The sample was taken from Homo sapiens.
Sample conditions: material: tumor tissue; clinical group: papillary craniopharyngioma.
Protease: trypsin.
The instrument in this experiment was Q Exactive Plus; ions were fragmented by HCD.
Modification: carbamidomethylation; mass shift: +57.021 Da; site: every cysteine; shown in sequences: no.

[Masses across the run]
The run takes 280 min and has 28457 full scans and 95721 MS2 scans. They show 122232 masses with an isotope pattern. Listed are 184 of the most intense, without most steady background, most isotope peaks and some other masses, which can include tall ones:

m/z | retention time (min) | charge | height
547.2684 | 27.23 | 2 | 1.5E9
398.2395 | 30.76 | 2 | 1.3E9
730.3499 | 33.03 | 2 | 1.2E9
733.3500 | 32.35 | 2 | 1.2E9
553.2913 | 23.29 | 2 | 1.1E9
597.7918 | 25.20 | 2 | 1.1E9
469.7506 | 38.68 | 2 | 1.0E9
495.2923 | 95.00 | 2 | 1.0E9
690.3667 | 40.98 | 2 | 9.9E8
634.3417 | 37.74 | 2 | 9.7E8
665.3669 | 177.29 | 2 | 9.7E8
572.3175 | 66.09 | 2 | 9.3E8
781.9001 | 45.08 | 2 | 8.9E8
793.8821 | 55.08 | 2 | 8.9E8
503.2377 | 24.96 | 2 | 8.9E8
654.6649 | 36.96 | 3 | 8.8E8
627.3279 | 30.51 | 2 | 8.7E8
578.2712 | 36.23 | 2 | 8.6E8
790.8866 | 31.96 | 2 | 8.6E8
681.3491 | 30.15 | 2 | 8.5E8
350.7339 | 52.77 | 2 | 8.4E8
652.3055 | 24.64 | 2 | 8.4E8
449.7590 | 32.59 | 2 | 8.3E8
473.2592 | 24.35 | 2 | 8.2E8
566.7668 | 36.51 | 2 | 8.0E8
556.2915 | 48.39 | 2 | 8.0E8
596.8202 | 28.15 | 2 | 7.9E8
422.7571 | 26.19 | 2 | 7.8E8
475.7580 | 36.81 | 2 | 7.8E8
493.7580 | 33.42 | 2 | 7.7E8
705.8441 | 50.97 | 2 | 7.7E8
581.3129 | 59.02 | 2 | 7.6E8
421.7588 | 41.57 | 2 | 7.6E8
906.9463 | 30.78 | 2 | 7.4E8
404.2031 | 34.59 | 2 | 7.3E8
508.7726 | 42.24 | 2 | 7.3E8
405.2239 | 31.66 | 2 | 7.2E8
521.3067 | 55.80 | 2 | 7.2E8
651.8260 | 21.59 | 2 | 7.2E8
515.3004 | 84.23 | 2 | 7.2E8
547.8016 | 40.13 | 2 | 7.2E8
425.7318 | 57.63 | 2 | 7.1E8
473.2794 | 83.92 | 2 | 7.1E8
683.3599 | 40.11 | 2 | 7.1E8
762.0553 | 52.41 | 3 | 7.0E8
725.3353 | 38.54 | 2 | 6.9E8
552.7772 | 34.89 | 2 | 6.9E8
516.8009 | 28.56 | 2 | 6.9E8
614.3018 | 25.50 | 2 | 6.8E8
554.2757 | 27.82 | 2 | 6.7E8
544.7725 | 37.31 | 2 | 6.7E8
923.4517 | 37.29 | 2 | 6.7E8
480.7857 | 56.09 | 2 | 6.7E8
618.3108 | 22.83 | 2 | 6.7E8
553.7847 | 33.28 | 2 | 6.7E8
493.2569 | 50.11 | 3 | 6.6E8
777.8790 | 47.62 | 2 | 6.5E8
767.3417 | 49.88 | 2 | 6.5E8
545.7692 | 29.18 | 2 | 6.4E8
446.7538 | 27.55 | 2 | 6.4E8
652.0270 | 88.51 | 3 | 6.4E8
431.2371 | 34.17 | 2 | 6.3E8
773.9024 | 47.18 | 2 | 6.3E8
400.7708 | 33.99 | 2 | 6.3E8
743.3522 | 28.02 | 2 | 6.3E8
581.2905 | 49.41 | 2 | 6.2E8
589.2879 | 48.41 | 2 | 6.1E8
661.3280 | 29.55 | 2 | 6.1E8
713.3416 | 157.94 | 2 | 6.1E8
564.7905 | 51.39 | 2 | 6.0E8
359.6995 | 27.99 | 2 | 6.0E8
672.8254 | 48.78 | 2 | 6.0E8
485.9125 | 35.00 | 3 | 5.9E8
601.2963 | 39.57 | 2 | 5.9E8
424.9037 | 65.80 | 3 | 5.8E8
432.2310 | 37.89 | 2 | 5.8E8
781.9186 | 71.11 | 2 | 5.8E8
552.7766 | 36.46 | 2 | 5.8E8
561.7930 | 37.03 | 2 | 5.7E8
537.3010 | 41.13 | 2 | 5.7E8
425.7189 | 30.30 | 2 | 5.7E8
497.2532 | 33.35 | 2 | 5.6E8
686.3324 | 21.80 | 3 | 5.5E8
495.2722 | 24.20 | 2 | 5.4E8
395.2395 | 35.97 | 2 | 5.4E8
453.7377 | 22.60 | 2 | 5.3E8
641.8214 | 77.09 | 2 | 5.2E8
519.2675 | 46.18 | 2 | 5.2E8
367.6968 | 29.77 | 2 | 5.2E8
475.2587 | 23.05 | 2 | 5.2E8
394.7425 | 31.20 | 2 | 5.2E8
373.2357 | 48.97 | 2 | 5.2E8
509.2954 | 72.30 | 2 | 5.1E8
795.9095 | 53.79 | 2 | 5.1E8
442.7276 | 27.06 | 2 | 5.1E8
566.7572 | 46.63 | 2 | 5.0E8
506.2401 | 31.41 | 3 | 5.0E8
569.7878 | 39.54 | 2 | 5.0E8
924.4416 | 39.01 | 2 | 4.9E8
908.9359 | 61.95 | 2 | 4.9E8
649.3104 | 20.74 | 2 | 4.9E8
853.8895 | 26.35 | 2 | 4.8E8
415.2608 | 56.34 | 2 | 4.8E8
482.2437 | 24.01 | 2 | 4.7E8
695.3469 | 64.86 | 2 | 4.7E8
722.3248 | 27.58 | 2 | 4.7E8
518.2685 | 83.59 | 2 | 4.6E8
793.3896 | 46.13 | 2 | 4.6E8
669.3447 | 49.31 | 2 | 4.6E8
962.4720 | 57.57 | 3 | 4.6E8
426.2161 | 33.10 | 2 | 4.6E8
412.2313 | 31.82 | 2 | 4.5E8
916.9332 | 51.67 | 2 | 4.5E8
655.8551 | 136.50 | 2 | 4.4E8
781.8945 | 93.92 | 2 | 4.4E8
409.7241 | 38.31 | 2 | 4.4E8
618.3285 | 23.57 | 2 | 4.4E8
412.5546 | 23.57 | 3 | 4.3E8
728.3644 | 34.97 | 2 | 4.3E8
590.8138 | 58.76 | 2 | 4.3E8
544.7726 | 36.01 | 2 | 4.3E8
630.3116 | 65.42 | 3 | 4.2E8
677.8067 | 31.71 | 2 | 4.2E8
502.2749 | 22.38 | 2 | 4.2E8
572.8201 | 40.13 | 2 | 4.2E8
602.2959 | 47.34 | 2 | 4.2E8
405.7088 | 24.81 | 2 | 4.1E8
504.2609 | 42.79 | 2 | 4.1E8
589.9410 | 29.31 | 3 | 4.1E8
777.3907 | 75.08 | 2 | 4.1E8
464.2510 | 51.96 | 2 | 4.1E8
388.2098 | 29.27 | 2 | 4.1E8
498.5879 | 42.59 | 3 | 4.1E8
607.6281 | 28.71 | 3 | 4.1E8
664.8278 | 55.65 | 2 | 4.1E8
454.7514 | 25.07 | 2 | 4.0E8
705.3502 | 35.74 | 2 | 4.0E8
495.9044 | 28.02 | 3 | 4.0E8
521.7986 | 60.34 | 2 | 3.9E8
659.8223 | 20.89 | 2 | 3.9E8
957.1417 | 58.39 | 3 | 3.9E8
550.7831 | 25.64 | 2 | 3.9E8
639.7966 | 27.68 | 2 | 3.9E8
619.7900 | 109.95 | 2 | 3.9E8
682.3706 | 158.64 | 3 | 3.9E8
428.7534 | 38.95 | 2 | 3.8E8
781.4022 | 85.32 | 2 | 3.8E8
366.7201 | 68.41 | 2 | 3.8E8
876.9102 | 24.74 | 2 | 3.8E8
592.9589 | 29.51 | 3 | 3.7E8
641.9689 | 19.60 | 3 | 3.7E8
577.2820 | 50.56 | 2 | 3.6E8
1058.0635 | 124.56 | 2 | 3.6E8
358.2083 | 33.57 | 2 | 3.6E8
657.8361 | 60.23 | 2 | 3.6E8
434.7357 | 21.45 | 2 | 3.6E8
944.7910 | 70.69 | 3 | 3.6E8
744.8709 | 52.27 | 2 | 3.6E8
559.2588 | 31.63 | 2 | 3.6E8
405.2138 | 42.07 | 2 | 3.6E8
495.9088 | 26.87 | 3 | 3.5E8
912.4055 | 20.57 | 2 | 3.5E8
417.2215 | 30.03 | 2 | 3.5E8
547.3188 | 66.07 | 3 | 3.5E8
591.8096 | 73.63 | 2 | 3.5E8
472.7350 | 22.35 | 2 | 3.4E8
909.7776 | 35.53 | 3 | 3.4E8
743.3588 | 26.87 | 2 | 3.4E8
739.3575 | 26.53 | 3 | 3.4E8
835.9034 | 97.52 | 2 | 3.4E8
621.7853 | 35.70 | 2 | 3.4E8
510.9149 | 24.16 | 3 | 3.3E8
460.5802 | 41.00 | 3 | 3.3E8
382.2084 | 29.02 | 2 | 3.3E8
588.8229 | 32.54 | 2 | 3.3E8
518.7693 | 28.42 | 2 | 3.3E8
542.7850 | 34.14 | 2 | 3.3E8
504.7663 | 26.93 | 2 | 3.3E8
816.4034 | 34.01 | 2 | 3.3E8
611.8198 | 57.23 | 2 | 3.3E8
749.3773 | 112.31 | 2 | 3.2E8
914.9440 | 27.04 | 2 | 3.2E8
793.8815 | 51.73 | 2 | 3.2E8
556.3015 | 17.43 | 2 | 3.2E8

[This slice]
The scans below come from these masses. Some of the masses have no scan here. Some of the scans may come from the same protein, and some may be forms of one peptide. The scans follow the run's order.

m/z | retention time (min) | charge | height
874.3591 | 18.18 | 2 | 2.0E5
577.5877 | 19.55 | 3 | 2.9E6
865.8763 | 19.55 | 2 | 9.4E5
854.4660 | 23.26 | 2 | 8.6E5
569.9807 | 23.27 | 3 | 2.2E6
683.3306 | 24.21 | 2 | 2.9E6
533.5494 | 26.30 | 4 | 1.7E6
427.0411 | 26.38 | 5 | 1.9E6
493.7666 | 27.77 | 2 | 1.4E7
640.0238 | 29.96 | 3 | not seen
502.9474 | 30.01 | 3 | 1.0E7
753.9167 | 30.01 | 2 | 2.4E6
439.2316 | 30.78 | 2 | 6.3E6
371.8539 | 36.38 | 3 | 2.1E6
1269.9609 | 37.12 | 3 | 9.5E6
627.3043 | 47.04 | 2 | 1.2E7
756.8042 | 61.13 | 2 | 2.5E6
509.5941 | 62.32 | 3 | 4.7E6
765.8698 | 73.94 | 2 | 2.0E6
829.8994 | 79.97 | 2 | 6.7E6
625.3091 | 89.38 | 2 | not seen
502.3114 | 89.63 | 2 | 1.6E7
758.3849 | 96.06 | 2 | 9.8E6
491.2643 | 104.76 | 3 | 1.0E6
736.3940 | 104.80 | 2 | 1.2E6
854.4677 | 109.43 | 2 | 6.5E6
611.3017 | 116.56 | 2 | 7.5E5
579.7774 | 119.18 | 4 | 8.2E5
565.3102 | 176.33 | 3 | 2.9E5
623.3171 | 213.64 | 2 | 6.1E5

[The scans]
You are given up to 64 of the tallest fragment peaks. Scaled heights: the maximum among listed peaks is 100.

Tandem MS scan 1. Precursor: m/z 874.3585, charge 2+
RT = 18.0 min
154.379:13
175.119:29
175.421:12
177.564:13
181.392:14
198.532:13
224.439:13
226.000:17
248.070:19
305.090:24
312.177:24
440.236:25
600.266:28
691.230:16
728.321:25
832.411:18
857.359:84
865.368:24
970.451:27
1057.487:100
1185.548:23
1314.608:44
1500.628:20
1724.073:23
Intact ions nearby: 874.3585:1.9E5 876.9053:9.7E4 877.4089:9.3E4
Top hit: CSGEEQSLEQCQHR - 99%
Fragment annotation: 175.119: y1, 248.070: b2, 305.090: b3, 312.177: y2, 440.236: y3, 600.266: y4, 691.230: b6, 728.321: y5, 857.359: y6, 865.368: precursor-18^2, 970.451: y7, 1057.487: y8, 1185.548: y9, 1314.608: y10, 1500.628: y12

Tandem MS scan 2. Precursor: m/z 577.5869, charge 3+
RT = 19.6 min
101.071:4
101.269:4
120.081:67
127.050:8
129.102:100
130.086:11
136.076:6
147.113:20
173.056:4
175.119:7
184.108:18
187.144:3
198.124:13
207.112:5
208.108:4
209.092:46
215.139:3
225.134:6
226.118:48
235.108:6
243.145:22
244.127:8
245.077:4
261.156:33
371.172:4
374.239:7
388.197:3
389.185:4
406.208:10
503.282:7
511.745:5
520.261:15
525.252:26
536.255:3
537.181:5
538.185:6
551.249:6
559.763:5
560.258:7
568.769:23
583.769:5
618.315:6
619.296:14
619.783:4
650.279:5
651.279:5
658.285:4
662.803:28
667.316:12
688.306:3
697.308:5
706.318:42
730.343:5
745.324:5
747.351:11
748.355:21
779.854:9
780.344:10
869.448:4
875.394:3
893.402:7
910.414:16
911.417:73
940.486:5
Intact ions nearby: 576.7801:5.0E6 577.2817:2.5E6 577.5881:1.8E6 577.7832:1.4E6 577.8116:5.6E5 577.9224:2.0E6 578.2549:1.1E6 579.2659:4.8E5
Top hit: GDFSSANNRDNTYNR - 99%
Fragment annotation: 120.081: F immonium, 136.076: Y immonium, 173.056: b2, 175.119: y1, 583.769: y9^2, 662.803: y11^2, 667.316: y5, 697.308: y12-18^2, 706.318: y12^2, 779.854: y13^2
Likely also present: NKYEDEINK (2+, m/z 576.78): 147.113: y1, 243.145: b2, 261.156: y2, 374.239: y3, 406.208: b3, 503.282: y4, 650.279: b5, 747.351: y6, 910.414: y7

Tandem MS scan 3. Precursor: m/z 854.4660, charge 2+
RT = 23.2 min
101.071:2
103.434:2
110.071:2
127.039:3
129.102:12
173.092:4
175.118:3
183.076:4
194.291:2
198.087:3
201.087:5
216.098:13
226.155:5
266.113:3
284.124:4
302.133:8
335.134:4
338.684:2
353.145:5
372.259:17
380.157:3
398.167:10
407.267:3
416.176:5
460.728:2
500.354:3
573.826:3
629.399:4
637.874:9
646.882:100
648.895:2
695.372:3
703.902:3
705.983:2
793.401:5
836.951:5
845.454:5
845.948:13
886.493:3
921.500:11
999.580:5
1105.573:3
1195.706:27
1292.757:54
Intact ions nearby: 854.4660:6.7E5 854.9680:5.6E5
Top hit: EATNPPVIQEEKPKK - 99%
Fragment annotation: 101.071: Q immonium, 129.102: y1-18, 173.092: a2, 183.076: b2-18, 198.087: internal TN-18, 201.087: b2, 216.098: internal TN, 226.155: internal KP, 284.124: b3-18, 302.133: b3, 372.259: y3, 398.167: b4-18, 407.267: internal PPVI, 416.176: b4, 500.354: y4, 629.399: y5, 637.874: y11-18^2, 646.882: y11^2, 703.902: y12^2, 845.454: precursor-18^2, 845.948: precursor-17^2, 886.493: y7, 999.580: y8, 1195.706: y10, 1292.757: y11

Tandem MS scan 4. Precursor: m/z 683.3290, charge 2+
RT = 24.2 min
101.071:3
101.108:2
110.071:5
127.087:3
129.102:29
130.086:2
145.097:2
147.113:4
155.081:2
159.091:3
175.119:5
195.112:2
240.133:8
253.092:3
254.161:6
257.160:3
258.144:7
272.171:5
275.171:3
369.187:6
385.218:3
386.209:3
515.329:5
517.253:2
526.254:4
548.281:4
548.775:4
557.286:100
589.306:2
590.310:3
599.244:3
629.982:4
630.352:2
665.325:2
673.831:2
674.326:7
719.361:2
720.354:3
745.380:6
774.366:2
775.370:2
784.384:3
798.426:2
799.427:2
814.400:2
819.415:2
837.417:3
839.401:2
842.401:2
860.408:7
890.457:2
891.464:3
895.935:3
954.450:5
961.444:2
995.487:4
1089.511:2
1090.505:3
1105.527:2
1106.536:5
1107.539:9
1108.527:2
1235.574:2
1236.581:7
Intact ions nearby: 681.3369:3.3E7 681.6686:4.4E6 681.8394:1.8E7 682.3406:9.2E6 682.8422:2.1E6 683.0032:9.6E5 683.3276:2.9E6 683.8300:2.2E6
Top hit: HDPRDDDLNLR - 90%
Fragment annotation: 110.071: H immonium, 175.119: y1, 253.092: b2, 254.161: internal PR, 369.187: internal DPR, 385.218: y3-17, 515.329: y4, 548.281: y9-18^2, 548.775: y9-17^2, 557.286: y9^2, 599.244: internal PRDDD, 630.352: y5, 674.326: precursor-18^2, 745.380: y6, 842.401: y7-18, 860.408: y7

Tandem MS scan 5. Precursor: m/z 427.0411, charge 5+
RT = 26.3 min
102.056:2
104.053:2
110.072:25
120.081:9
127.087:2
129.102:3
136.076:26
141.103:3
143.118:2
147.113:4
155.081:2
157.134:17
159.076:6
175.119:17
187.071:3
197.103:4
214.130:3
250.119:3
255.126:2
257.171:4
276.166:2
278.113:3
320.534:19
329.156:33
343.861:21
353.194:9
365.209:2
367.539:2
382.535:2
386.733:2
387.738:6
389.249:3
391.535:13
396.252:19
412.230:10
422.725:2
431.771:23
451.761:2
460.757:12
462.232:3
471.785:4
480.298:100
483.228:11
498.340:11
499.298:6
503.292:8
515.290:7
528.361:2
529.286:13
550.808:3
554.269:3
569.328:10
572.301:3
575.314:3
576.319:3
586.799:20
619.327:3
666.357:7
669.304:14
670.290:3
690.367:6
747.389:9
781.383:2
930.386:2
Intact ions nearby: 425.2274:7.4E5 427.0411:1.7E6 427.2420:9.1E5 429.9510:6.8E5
Top hit: GRDPGALRPHDPAHRPLLR - 99%
Fragment annotation: 110.072: H immonium, 127.087: internal PG-28, 155.081: internal PG, 175.119: y1, 197.103: b2-17, 214.130: b2, 320.534: y8^3, 329.156: b3, 353.194: b10^3, 387.738: y6-17^2, 391.535: b11^3, 396.252: y6^2, 412.230: b8^2, 431.771: y7^2, 460.757: b9^2, 471.785: y8-17^2, 480.298: y8^2, 483.228: b5, 498.340: y4, 529.286: b10^2, 554.269: b6, 569.328: y15^3, 586.799: b11^2

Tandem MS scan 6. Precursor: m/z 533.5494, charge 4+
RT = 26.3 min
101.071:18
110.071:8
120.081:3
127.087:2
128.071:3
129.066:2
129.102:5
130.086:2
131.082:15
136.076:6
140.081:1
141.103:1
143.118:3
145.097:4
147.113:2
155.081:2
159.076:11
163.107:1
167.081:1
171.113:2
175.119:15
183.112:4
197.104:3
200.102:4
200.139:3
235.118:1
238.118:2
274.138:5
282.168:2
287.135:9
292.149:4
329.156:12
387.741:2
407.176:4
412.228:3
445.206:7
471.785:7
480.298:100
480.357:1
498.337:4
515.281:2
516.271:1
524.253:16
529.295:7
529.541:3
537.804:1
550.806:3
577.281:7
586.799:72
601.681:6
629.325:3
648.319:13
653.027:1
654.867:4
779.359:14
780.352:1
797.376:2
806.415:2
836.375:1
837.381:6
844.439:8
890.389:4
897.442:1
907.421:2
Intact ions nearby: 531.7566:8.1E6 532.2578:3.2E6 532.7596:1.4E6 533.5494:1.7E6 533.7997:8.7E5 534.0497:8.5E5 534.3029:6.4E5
Same neutral mass as scan 5, at another charge and at about the same time. Shared peaks include scan 5's b3, b8^2, b10^2, b11^2, y1, y4 and y8^2.
Top hit: GRDPGALRPHDPAHRPLLR - 90%
Fragment annotation: 101.071: internal GA-28, 110.071: H immonium, 127.087: internal PG-28, 129.066: internal GA, 155.081: internal PG, 175.119: y1, 197.104: b2-17, 235.118: internal PH, 329.156: b3, 387.741: y6-17^2, 412.228: b8^2, 471.785: y8-17^2, 480.298: y8^2, 498.337: y4, 529.295: b10^2, 537.804: y9^2, 586.799: b11^2, 601.681: y16^3, 653.027: b18^3, 654.867: y11^2, 806.415: b8-17

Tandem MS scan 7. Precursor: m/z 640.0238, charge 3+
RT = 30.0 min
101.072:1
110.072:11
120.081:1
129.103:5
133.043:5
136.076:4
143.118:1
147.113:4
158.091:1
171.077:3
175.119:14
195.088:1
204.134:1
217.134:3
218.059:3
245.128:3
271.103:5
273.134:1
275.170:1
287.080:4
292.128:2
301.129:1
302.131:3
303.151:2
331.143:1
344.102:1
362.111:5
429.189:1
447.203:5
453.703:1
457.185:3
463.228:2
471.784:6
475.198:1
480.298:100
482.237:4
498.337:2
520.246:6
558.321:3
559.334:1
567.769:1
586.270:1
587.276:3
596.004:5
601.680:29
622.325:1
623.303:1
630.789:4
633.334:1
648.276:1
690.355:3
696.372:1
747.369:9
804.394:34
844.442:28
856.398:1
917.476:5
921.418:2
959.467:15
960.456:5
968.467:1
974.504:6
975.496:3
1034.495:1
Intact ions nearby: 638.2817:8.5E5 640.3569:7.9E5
Relative to scan 6, the neutral mass is about 213.12 Da lighter. The peaks in common include scan 6's y1, y4, y8^2 and y16^3.
Top hit: DPGALRPHDPAHRPLLR - 90%
Fragment annotation: 110.072: H immonium, 158.091: y1-17, 175.119: y1, 471.784: y8-17^2, 480.298: y8^2, 498.337: y4, 520.246: b10-17^2, 601.680: y16^3, 690.355: b7-17, 844.442: b8, 959.467: b9

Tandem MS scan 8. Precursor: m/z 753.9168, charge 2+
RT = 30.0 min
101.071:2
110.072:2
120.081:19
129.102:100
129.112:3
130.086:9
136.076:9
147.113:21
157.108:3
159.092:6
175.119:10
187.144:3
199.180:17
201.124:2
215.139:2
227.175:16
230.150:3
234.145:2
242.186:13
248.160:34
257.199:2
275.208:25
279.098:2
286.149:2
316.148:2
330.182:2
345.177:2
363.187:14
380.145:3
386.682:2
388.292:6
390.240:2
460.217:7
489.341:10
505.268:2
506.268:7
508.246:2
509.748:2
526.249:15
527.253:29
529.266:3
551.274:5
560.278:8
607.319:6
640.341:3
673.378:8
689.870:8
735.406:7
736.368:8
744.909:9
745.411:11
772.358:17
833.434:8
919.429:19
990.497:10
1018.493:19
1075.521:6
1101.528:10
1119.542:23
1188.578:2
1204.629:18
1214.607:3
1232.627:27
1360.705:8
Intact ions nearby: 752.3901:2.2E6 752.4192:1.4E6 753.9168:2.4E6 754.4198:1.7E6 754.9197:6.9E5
Top hit: RTAAENEFVTLKK - 99%
Fragment annotation: 120.081: F immonium, 129.102: y1-18, 129.112: a1, 130.086: y1-17, 147.113: y1, 187.144: internal TL-28, 201.124: internal VT, 215.139: internal TL, 242.186: internal LK, 257.199: y2-18, 275.208: y2, 386.682: b7^2, 388.292: y3, 460.217: b8^2, 489.341: y4, 509.748: b9^2, 529.266: b5, 551.274: b10-18^2, 560.278: b10^2, 744.909: precursor-18^2, 745.411: precursor-17^2, 772.358: b7, 919.429: b8, 990.497: a9, 1018.493: b9, 1101.528: b10-18, 1119.542: b10, 1204.629: a11, 1214.607: b11-18, 1232.627: b11, 1360.705: b12

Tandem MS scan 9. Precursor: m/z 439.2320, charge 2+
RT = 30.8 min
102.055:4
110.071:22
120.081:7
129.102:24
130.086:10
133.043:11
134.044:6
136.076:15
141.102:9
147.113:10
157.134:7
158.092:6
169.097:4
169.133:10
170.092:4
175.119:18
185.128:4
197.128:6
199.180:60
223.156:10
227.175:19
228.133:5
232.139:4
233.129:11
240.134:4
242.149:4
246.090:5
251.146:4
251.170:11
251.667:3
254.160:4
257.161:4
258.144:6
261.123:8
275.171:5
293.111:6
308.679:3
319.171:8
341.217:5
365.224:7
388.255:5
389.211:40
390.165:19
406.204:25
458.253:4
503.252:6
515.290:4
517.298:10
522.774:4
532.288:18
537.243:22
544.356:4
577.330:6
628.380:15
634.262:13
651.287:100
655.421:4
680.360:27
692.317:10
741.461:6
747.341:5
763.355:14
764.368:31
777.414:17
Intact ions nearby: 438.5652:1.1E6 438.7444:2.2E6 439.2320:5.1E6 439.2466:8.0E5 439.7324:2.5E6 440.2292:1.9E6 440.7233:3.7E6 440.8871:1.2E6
Top hit: ILNMSSGR - 99%
Fragment annotation: 158.092: y1-17, 175.119: y1, 199.180: a2, 227.175: b2, 228.133: internal LN, 232.139: y2, 246.090: internal NM, 319.171: y3, 341.217: b3, 406.204: y4, 537.243: y5, 634.262: y6-17, 651.287: y6, 747.341: y7-17, 764.368: y7

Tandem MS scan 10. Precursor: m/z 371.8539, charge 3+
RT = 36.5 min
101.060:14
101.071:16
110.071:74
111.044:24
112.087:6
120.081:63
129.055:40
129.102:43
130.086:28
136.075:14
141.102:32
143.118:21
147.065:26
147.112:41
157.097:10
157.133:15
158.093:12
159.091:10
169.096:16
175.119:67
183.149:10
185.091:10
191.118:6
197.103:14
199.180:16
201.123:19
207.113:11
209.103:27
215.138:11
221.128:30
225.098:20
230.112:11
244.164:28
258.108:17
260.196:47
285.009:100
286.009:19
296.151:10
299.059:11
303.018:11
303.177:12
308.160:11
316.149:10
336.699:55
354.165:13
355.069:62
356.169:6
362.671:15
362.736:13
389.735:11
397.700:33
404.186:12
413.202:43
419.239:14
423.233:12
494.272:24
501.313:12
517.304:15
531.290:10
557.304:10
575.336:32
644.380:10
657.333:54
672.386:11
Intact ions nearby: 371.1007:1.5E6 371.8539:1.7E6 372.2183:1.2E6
Top hit: TFAHYATFR - 99%
Fragment annotation: 110.071: H immonium, 112.087: R-17 immonium, 120.081: F immonium, 136.075: Y immonium, 158.093: y1-17, 175.119: y1, 221.128: a2, 356.169: internal FAH, 397.700: y6^2, 423.233: y3, 494.272: y4, 657.333: y5

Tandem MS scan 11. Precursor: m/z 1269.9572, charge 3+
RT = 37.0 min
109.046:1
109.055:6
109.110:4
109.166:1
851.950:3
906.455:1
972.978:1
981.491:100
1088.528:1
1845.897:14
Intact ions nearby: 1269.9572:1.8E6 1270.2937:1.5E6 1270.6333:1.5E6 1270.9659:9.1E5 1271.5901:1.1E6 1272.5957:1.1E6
Top hit: KNIQDNRVHCCLYFISPFGHGLRPLDVEFM(ox)K with an M+1 precursor - 10%; or KN(deam)IQDNRVHCCLYFISPFGHGLRPLDVEFM(ox)K - 10%; or KNIQDN(deam)RVHCCLYFISPFGHGLRPLDVEFM(ox)K - 10%; or KNIQDNRVHCCLYFISP(ox)FGHGLRPLDVEFMK with an M+1 precursor - 5%
Fragment annotation for the first candidate: 972.978: b15-17^2, 981.491: b15^2, 1845.897: y16

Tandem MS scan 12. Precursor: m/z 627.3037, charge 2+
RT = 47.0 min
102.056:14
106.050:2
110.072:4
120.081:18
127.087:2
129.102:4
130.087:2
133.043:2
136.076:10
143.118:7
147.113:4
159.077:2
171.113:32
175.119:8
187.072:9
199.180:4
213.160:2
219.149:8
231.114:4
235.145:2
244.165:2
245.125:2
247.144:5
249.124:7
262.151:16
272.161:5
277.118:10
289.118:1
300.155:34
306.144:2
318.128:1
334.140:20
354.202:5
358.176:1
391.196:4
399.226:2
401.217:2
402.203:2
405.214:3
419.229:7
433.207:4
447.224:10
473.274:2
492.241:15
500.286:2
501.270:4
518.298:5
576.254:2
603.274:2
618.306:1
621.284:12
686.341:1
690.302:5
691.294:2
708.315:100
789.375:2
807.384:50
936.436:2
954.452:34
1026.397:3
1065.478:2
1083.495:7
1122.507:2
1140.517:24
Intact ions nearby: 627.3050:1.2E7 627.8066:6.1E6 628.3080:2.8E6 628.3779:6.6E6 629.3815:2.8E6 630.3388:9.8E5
Top hit: LGEFVSETESR - 99%
Fragment annotation: 102.056: E immonium, 120.081: F immonium, 143.118: a2, 159.077: internal GE-28, 171.113: b2, 175.119: y1, 187.072: internal GE, 219.149: internal FV-28, 245.125: y2-17, 247.144: internal FV, 249.124: internal EF-28, 262.151: y2, 272.161: a3, 277.118: internal EF, 300.155: b3, 318.128: internal SET, 334.140: internal GEF, 391.196: y3, 419.229: a4, 433.207: internal GEFV, 447.224: b4, 492.241: y4, 603.274: y5-18, 621.284: y5, 690.302: y6-18, 691.294: y6-17, 708.315: y6, 789.375: y7-18, 807.384: y7, 936.436: y8-18, 954.452: y8, 1065.478: y9-18, 1083.495: y9, 1122.507: y10-18, 1140.517: y10

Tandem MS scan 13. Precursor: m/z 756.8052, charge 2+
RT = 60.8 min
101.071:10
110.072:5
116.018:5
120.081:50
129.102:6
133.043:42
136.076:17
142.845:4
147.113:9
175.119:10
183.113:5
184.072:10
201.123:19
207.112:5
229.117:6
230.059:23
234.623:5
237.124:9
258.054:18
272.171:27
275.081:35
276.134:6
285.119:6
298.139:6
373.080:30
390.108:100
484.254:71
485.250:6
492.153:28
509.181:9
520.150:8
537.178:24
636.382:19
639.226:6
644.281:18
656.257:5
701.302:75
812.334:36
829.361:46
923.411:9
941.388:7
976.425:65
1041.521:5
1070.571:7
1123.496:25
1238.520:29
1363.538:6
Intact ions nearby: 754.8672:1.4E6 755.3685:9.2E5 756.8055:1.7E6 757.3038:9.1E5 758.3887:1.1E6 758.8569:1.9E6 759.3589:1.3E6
Top hit: CNDFFQGCPDRP - 99%
Fragment annotation: 101.071: Q immonium, 120.081: F immonium, 133.043: a1, 258.054: b2-17, 272.171: y2, 275.081: b2, 276.134: internal FQ, 373.080: b3-17, 390.108: b3, 484.254: y4, 509.181: a4, 520.150: b4-17, 537.178: b4, 644.281: y5, 701.302: y6, 812.334: y7-17, 829.361: y7, 976.425: y8, 1123.496: y9, 1238.520: y10

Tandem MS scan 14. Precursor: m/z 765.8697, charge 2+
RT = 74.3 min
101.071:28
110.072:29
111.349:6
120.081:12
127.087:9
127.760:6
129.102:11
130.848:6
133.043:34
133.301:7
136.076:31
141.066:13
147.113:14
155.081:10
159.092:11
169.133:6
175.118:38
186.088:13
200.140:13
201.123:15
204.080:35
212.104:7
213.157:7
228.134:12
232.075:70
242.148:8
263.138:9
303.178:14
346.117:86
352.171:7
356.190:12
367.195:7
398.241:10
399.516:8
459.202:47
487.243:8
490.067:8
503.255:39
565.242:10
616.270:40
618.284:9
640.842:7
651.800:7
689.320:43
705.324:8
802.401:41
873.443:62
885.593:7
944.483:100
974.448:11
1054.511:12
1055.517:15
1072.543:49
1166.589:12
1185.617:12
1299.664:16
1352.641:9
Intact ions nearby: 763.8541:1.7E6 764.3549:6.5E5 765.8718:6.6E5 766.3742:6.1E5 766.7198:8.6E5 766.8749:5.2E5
Top hit: CANLQAAIADAEQR - 99%
Fragment annotation: 101.071: Q immonium, 133.043: a1, 175.118: y1, 186.088: internal AN, 200.140: internal NL-28, 204.080: a2, 228.134: internal NL, 232.075: b2, 242.148: internal LQ, 303.178: y2, 346.117: b3, 356.190: internal NLQ, 459.202: b4, 503.255: y4, 618.284: y5, 689.320: y6, 802.401: y7, 873.443: y8, 944.483: y9, 1055.517: y10-17, 1072.543: y10, 1185.617: y11, 1299.664: y12

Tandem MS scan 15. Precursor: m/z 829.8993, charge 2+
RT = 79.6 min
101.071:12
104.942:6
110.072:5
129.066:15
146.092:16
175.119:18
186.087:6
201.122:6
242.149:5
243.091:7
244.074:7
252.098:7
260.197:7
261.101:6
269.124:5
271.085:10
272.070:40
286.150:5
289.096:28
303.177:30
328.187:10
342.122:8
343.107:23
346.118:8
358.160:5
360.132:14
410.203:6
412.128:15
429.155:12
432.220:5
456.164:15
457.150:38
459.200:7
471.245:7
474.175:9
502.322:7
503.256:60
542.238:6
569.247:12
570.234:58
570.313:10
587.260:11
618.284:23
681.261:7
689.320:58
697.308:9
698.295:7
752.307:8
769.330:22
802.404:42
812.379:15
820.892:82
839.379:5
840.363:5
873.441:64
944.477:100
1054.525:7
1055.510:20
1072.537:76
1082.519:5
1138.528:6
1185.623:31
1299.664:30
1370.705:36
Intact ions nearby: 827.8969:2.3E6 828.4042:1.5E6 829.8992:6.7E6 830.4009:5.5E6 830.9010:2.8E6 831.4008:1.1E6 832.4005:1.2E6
Against scan 14, this peptide measures about 128.06 Da heavier. Shared peaks include scan 14's y5, y6, y7, y8, y9, y10, y11 and y12. Shifted by that mass: that scan's b2 to 360.132 (b3 here), b3 to 474.175 (b4 here), b4 to 587.260 (b5 here).
Top hit: QCANLQAAIADAEQR - 99%
Fragment annotation: 101.071: a1, 175.119: y1, 186.087: internal AN, 242.149: internal LQ, 261.101: a2, 271.085: b2-18, 272.070: b2-17, 286.150: y2-17, 289.096: b2, 303.177: y2, 342.122: b3-18, 343.107: b3-17, 346.118: internal CAN, 360.132: b3, 432.220: y3, 456.164: b4-18, 457.150: b4-17, 459.200: internal CANL, 474.175: b4, 503.256: y4, 569.247: b5-18, 570.234: b5-17, 587.260: b5, 618.284: y5, 689.320: y6, 697.308: b6-18, 698.295: b6-17, 769.330: b7-17, 802.404: y7, 820.892: precursor-18^2, 839.379: b8-18, 840.363: b8-17, 873.441: y8, 944.477: y9, 1054.525: y10-18, 1055.510: y10-17, 1072.537: y10, 1138.528: b11-18, 1185.623: y11, 1299.664: y12, 1370.705: y13

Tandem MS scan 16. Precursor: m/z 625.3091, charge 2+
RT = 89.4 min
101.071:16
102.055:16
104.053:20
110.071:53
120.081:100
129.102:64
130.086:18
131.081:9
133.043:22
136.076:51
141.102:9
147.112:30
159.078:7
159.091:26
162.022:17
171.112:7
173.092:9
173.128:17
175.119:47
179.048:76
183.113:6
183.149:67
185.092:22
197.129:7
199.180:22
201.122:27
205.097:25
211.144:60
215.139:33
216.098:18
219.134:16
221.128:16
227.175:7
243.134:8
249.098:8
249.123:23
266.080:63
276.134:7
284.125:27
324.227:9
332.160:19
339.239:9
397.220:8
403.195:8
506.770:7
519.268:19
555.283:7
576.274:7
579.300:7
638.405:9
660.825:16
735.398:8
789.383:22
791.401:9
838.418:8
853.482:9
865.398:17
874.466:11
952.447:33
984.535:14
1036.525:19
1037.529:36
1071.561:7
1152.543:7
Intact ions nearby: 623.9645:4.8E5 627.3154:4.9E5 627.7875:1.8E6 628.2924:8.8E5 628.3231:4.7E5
Top hit: KPIWLSQMSC - 99%
Fragment annotation: 101.071: Q immonium, 104.053: M immonium, 133.043: C(cam) immonium, 159.091: W immonium, 179.048: y1, 266.080: y2, 339.239: b3, 638.405: b5, 853.482: b7, 984.535: b8, 1071.561: b9

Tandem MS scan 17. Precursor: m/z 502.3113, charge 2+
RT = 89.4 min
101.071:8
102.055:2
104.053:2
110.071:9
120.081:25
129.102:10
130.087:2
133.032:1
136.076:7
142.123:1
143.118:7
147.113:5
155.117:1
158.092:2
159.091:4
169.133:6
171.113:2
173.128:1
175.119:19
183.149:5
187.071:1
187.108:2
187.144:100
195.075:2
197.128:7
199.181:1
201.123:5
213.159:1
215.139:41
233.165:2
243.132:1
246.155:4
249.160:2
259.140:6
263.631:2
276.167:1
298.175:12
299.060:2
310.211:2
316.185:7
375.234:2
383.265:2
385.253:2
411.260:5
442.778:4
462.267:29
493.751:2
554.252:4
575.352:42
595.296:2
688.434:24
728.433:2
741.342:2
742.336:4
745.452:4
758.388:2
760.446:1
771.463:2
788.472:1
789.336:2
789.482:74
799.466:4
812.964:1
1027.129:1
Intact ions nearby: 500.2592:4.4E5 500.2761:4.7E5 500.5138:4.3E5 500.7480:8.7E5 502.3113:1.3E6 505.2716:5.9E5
Top hit: TLTLLSVTR - 99%
Fragment annotation: 158.092: y1-17, 173.128: internal LS-28, 175.119: y1, 187.108: internal SV, 187.144: a2, 197.128: b2-18, 201.123: internal LS, 215.139: b2, 259.140: y2-17, 276.167: y2, 298.175: b3-18, 316.185: b3, 375.234: y3, 411.260: b4-18, 442.778: y8-18^2, 462.267: y4, 575.352: y5, 688.434: y6, 789.482: y7

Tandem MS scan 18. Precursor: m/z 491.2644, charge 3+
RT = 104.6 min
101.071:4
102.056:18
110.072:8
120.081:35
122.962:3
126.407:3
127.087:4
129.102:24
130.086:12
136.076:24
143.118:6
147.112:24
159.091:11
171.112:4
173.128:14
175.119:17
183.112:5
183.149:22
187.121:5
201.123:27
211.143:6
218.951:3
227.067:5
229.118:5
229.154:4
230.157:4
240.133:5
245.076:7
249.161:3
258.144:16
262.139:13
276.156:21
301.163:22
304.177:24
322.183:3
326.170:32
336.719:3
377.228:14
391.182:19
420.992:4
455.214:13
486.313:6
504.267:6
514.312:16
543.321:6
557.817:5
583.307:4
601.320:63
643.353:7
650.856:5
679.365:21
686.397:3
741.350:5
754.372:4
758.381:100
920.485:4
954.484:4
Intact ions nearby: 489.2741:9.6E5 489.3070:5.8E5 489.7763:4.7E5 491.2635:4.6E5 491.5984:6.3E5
Top hit: RFPLEDIPLDEK - 99%
Fragment annotation: 102.056: E immonium, 120.081: F immonium, 129.102: y1-18, 130.086: y1-17, 147.112: y1, 183.149: internal PL-28, 201.123: internal DI-28, 211.143: internal PL, 227.067: internal ED-18, 229.118: internal DI, 245.076: internal ED, 258.144: y2-18, 276.156: y2, 301.163: y5^2, 304.177: b2, 322.183: b5^2, 326.170: internal DIP, 391.182: y3, 455.214: internal PLED, 504.267: y4, 514.312: b4, 583.307: y5-18, 601.320: y5, 643.353: b5, 741.350: b6-17, 758.381: b6

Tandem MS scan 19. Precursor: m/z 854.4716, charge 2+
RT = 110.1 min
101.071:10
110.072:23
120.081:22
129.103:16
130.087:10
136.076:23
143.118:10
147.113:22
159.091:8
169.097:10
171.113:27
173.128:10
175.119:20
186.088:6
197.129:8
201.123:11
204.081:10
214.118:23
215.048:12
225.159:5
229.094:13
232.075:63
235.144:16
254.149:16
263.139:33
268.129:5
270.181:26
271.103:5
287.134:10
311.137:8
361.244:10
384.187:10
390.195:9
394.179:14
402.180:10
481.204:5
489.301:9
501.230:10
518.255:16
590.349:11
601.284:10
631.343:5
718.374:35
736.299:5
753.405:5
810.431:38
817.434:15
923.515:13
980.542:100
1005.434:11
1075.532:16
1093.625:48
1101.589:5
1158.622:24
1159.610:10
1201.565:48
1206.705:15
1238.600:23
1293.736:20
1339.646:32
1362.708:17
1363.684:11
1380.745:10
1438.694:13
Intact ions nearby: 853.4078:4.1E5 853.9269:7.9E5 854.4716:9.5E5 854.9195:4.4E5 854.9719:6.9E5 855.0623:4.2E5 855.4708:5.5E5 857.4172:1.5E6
Top hit: VNNSSLIGLGYTQTLK - 99%
Fragment annotation: 101.071: Q immonium, 129.103: y1-18, 130.087: y1-17, 136.076: Y immonium, 147.113: y1, 214.118: b2, 311.137: b3-17, 361.244: y3, 489.301: y4, 590.349: y5, 753.405: y6, 810.431: y7, 923.515: y8, 980.542: y9, 1093.625: y10, 1206.705: y11, 1293.736: y12

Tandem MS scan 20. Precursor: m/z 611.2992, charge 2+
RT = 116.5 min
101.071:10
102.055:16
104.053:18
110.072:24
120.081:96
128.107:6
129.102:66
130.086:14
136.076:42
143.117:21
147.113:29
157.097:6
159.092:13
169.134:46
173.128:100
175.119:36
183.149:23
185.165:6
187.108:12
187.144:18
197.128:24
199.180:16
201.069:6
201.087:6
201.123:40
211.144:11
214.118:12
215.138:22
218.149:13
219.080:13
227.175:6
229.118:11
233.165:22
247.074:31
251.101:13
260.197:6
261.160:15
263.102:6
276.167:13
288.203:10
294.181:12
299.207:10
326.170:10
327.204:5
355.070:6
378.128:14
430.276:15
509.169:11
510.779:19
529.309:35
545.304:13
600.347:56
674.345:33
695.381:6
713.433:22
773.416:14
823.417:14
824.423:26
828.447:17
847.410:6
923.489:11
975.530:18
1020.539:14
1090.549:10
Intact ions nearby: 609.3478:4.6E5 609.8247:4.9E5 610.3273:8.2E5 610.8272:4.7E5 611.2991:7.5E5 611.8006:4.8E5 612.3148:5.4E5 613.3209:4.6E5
Top hit: MDFDIAGPSIR - 99%
Fragment annotation: 104.053: M immonium, 120.081: F immonium, 175.119: y1, 219.080: a2, 247.074: b2, 288.203: y2, 378.128: internal DFD, 509.169: b4, 529.309: y5, 600.347: y6, 713.433: y7, 975.530: y9, 1090.549: y10

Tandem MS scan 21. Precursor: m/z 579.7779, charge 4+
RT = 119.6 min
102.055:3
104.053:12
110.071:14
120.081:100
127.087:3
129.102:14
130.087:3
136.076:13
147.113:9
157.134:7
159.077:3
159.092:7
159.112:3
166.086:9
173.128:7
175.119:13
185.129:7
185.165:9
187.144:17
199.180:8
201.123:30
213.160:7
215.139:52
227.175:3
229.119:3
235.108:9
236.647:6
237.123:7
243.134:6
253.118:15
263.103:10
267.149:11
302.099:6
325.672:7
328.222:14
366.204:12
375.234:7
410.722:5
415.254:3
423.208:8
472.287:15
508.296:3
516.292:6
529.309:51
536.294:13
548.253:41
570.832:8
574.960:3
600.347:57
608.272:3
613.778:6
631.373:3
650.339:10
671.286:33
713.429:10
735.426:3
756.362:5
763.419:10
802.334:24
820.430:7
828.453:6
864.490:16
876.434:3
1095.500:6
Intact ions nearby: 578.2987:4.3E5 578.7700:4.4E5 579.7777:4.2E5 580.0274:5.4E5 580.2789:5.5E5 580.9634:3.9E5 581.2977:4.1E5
Relative to scan 20, this peptide measures about 1094.50 Da heavier. Shared peaks include that scan's y1, y5, y6 and y7.
Top hit: REHINLGCDMDFDIAGPSIR - 99%
Fragment annotation: 102.055: E immonium, 104.053: M immonium, 110.071: H immonium, 120.081: F immonium, 157.134: internal IA-28, 173.128: internal SI-28, 175.119: y1, 185.129: internal IA, 201.123: internal SI, 229.119: internal DI, 235.108: internal DF-28, 236.647: y4^2, 263.103: internal DF, 325.672: b5^2, 375.234: y3, 410.722: b7^2, 423.208: b3, 472.287: y4, 508.296: a4, 529.309: y5, 536.294: b4, 548.253: b9^2, 600.347: y6, 613.778: b10^2, 650.339: b5, 671.286: b11^2, 713.429: y7, 735.426: a6, 763.419: b6, 802.334: b13^2, 828.453: y8, 1095.500: b9

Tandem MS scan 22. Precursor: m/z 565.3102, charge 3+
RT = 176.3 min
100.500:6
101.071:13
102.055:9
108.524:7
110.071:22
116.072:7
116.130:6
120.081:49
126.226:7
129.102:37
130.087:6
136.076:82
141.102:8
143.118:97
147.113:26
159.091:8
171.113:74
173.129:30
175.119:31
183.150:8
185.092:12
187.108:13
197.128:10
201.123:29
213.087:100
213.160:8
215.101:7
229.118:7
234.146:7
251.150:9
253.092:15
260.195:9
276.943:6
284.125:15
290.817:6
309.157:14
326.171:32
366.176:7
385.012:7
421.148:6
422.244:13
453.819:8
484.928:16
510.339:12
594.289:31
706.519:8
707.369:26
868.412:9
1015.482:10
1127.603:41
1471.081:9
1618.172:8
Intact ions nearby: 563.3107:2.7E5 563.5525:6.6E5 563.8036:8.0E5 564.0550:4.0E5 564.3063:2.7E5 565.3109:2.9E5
Top hit: no peptide assigned

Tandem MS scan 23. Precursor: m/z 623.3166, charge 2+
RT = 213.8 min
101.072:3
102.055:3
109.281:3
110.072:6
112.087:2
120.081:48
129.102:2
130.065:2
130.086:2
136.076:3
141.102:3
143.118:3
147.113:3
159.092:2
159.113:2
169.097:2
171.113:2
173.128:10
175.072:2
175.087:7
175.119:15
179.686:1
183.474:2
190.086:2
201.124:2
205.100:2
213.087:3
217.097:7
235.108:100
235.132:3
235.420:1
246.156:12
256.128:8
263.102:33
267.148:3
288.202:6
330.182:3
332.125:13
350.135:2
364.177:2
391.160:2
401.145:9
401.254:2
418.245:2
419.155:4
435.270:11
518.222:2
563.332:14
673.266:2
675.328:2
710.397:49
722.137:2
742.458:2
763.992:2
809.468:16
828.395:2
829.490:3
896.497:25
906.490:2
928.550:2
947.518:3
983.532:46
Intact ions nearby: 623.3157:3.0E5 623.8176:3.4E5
Top hit: DFSSVFQFLR - 99%
Fragment annotation: 101.072: Q immonium, 112.087: R-17 immonium, 120.081: F immonium, 175.072: internal SS, 175.119: y1, 235.108: a2, 263.102: b2, 288.202: y2, 332.125: b3-18, 350.135: b3, 418.245: y3-17, 419.155: b4-18, 435.270: y3, 518.222: b5-18, 563.332: y4, 710.397: y5, 809.468: y6, 896.497: y7, 983.532: y8

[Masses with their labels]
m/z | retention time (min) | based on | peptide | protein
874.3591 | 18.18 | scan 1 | CSGEEQSLEQCQHR | CD5L
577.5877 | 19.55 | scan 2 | GDFSSANNRDNTYNR | FGA
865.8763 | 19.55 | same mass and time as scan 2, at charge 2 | GDFSSANNRDNTYNR | FGA
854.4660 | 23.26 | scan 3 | EATNPPVIQEEKPKK | PDIA3
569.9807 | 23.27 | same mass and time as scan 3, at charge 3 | EATNPPVIQEEKPKK | PDIA3
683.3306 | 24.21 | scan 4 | HDPRDDDLNLR | COL6A2
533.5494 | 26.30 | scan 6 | GRDPGALRPHDPAHRPLLR | FAM20C
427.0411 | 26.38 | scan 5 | GRDPGALRPHDPAHRPLLR | FAM20C
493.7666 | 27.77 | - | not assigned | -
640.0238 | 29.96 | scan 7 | DPGALRPHDPAHRPLLR | FAM20C
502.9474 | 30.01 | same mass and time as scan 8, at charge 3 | RTAAENEFVTLKK | KRT6A (or a close relative)
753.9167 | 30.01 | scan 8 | RTAAENEFVTLKK | KRT6A (or a close relative)
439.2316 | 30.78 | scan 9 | ILNMSSGR | HIBADH
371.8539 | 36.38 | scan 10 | TFAHYATFR | FCN3
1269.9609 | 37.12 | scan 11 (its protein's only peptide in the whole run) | KNIQDNRVHCCLYFISPFGHGLRPLDVEFM(ox)K with an M+1 precursor (only a guess) | SEPTIN4, if the peptide is right (rests on one peptide)
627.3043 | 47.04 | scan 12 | LGEFVSETESR | FGA
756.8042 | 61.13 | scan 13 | CNDFFQGCPDRP | S100A2
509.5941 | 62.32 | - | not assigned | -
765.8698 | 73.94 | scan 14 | CANLQAAIADAEQR | KRT6A (or a close relative)
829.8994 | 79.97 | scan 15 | QCANLQAAIADAEQR | KRT6A (or a close relative)
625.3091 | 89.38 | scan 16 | KPIWLSQMSC | CD5L
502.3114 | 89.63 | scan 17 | TLTLLSVTR | CEACAM1 (or a close relative)
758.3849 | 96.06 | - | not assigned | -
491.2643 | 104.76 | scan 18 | RFPLEDIPLDEK | AGPAT3
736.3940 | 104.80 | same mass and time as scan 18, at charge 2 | RFPLEDIPLDEK | AGPAT3
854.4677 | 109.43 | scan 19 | VNNSSLIGLGYTQTLK | VDAC1
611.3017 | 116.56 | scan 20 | MDFDIAGPSIR | VDAC1
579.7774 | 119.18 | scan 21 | REHINLGCDMDFDIAGPSIR | VDAC1
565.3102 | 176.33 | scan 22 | not assigned | -
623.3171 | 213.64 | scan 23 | DFSSVFQFLR | HIBADH

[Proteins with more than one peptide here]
- Scans 1 and 16: 2 peptides of CD5 antigen-like (CD5L, O43866). These scans cover residues 199-208 and 315-328 of its 347 residues.
- Scans 2 and 12: 2 peptides of Fibrinogen alpha chain (FGA, P02671). These scans cover residues 115-129 and 537-547 of its 866 residues.
- Scans 5, 6 and 7: 2 peptides of Extracellular serine/threonine protein kinase FAM20C (FAM20C, Q8IXL6). These scans cover residues 123-141 of its 584 residues.
- Scans 8, 14 and 15: 3 peptides of Keratin, type II cytoskeletal 6A (KRT6A, P02538). These scans cover residues 260-272 and 401-415 of its 564 residues. Each could also come from a close relative.
- Scans 9 and 23: 2 peptides of 3-hydroxyisobutyrate dehydrogenase, mitochondrial (HIBADH, P31937). These scans cover residues 243-250 and 322-331 of its 336 residues.
- Scans 19, 20 and 21: 3 peptides of Non-selective voltage-gated ion channel VDAC1 (VDAC1, P21796). These scans cover residues 120-139 and 237-252 of its 283 residues.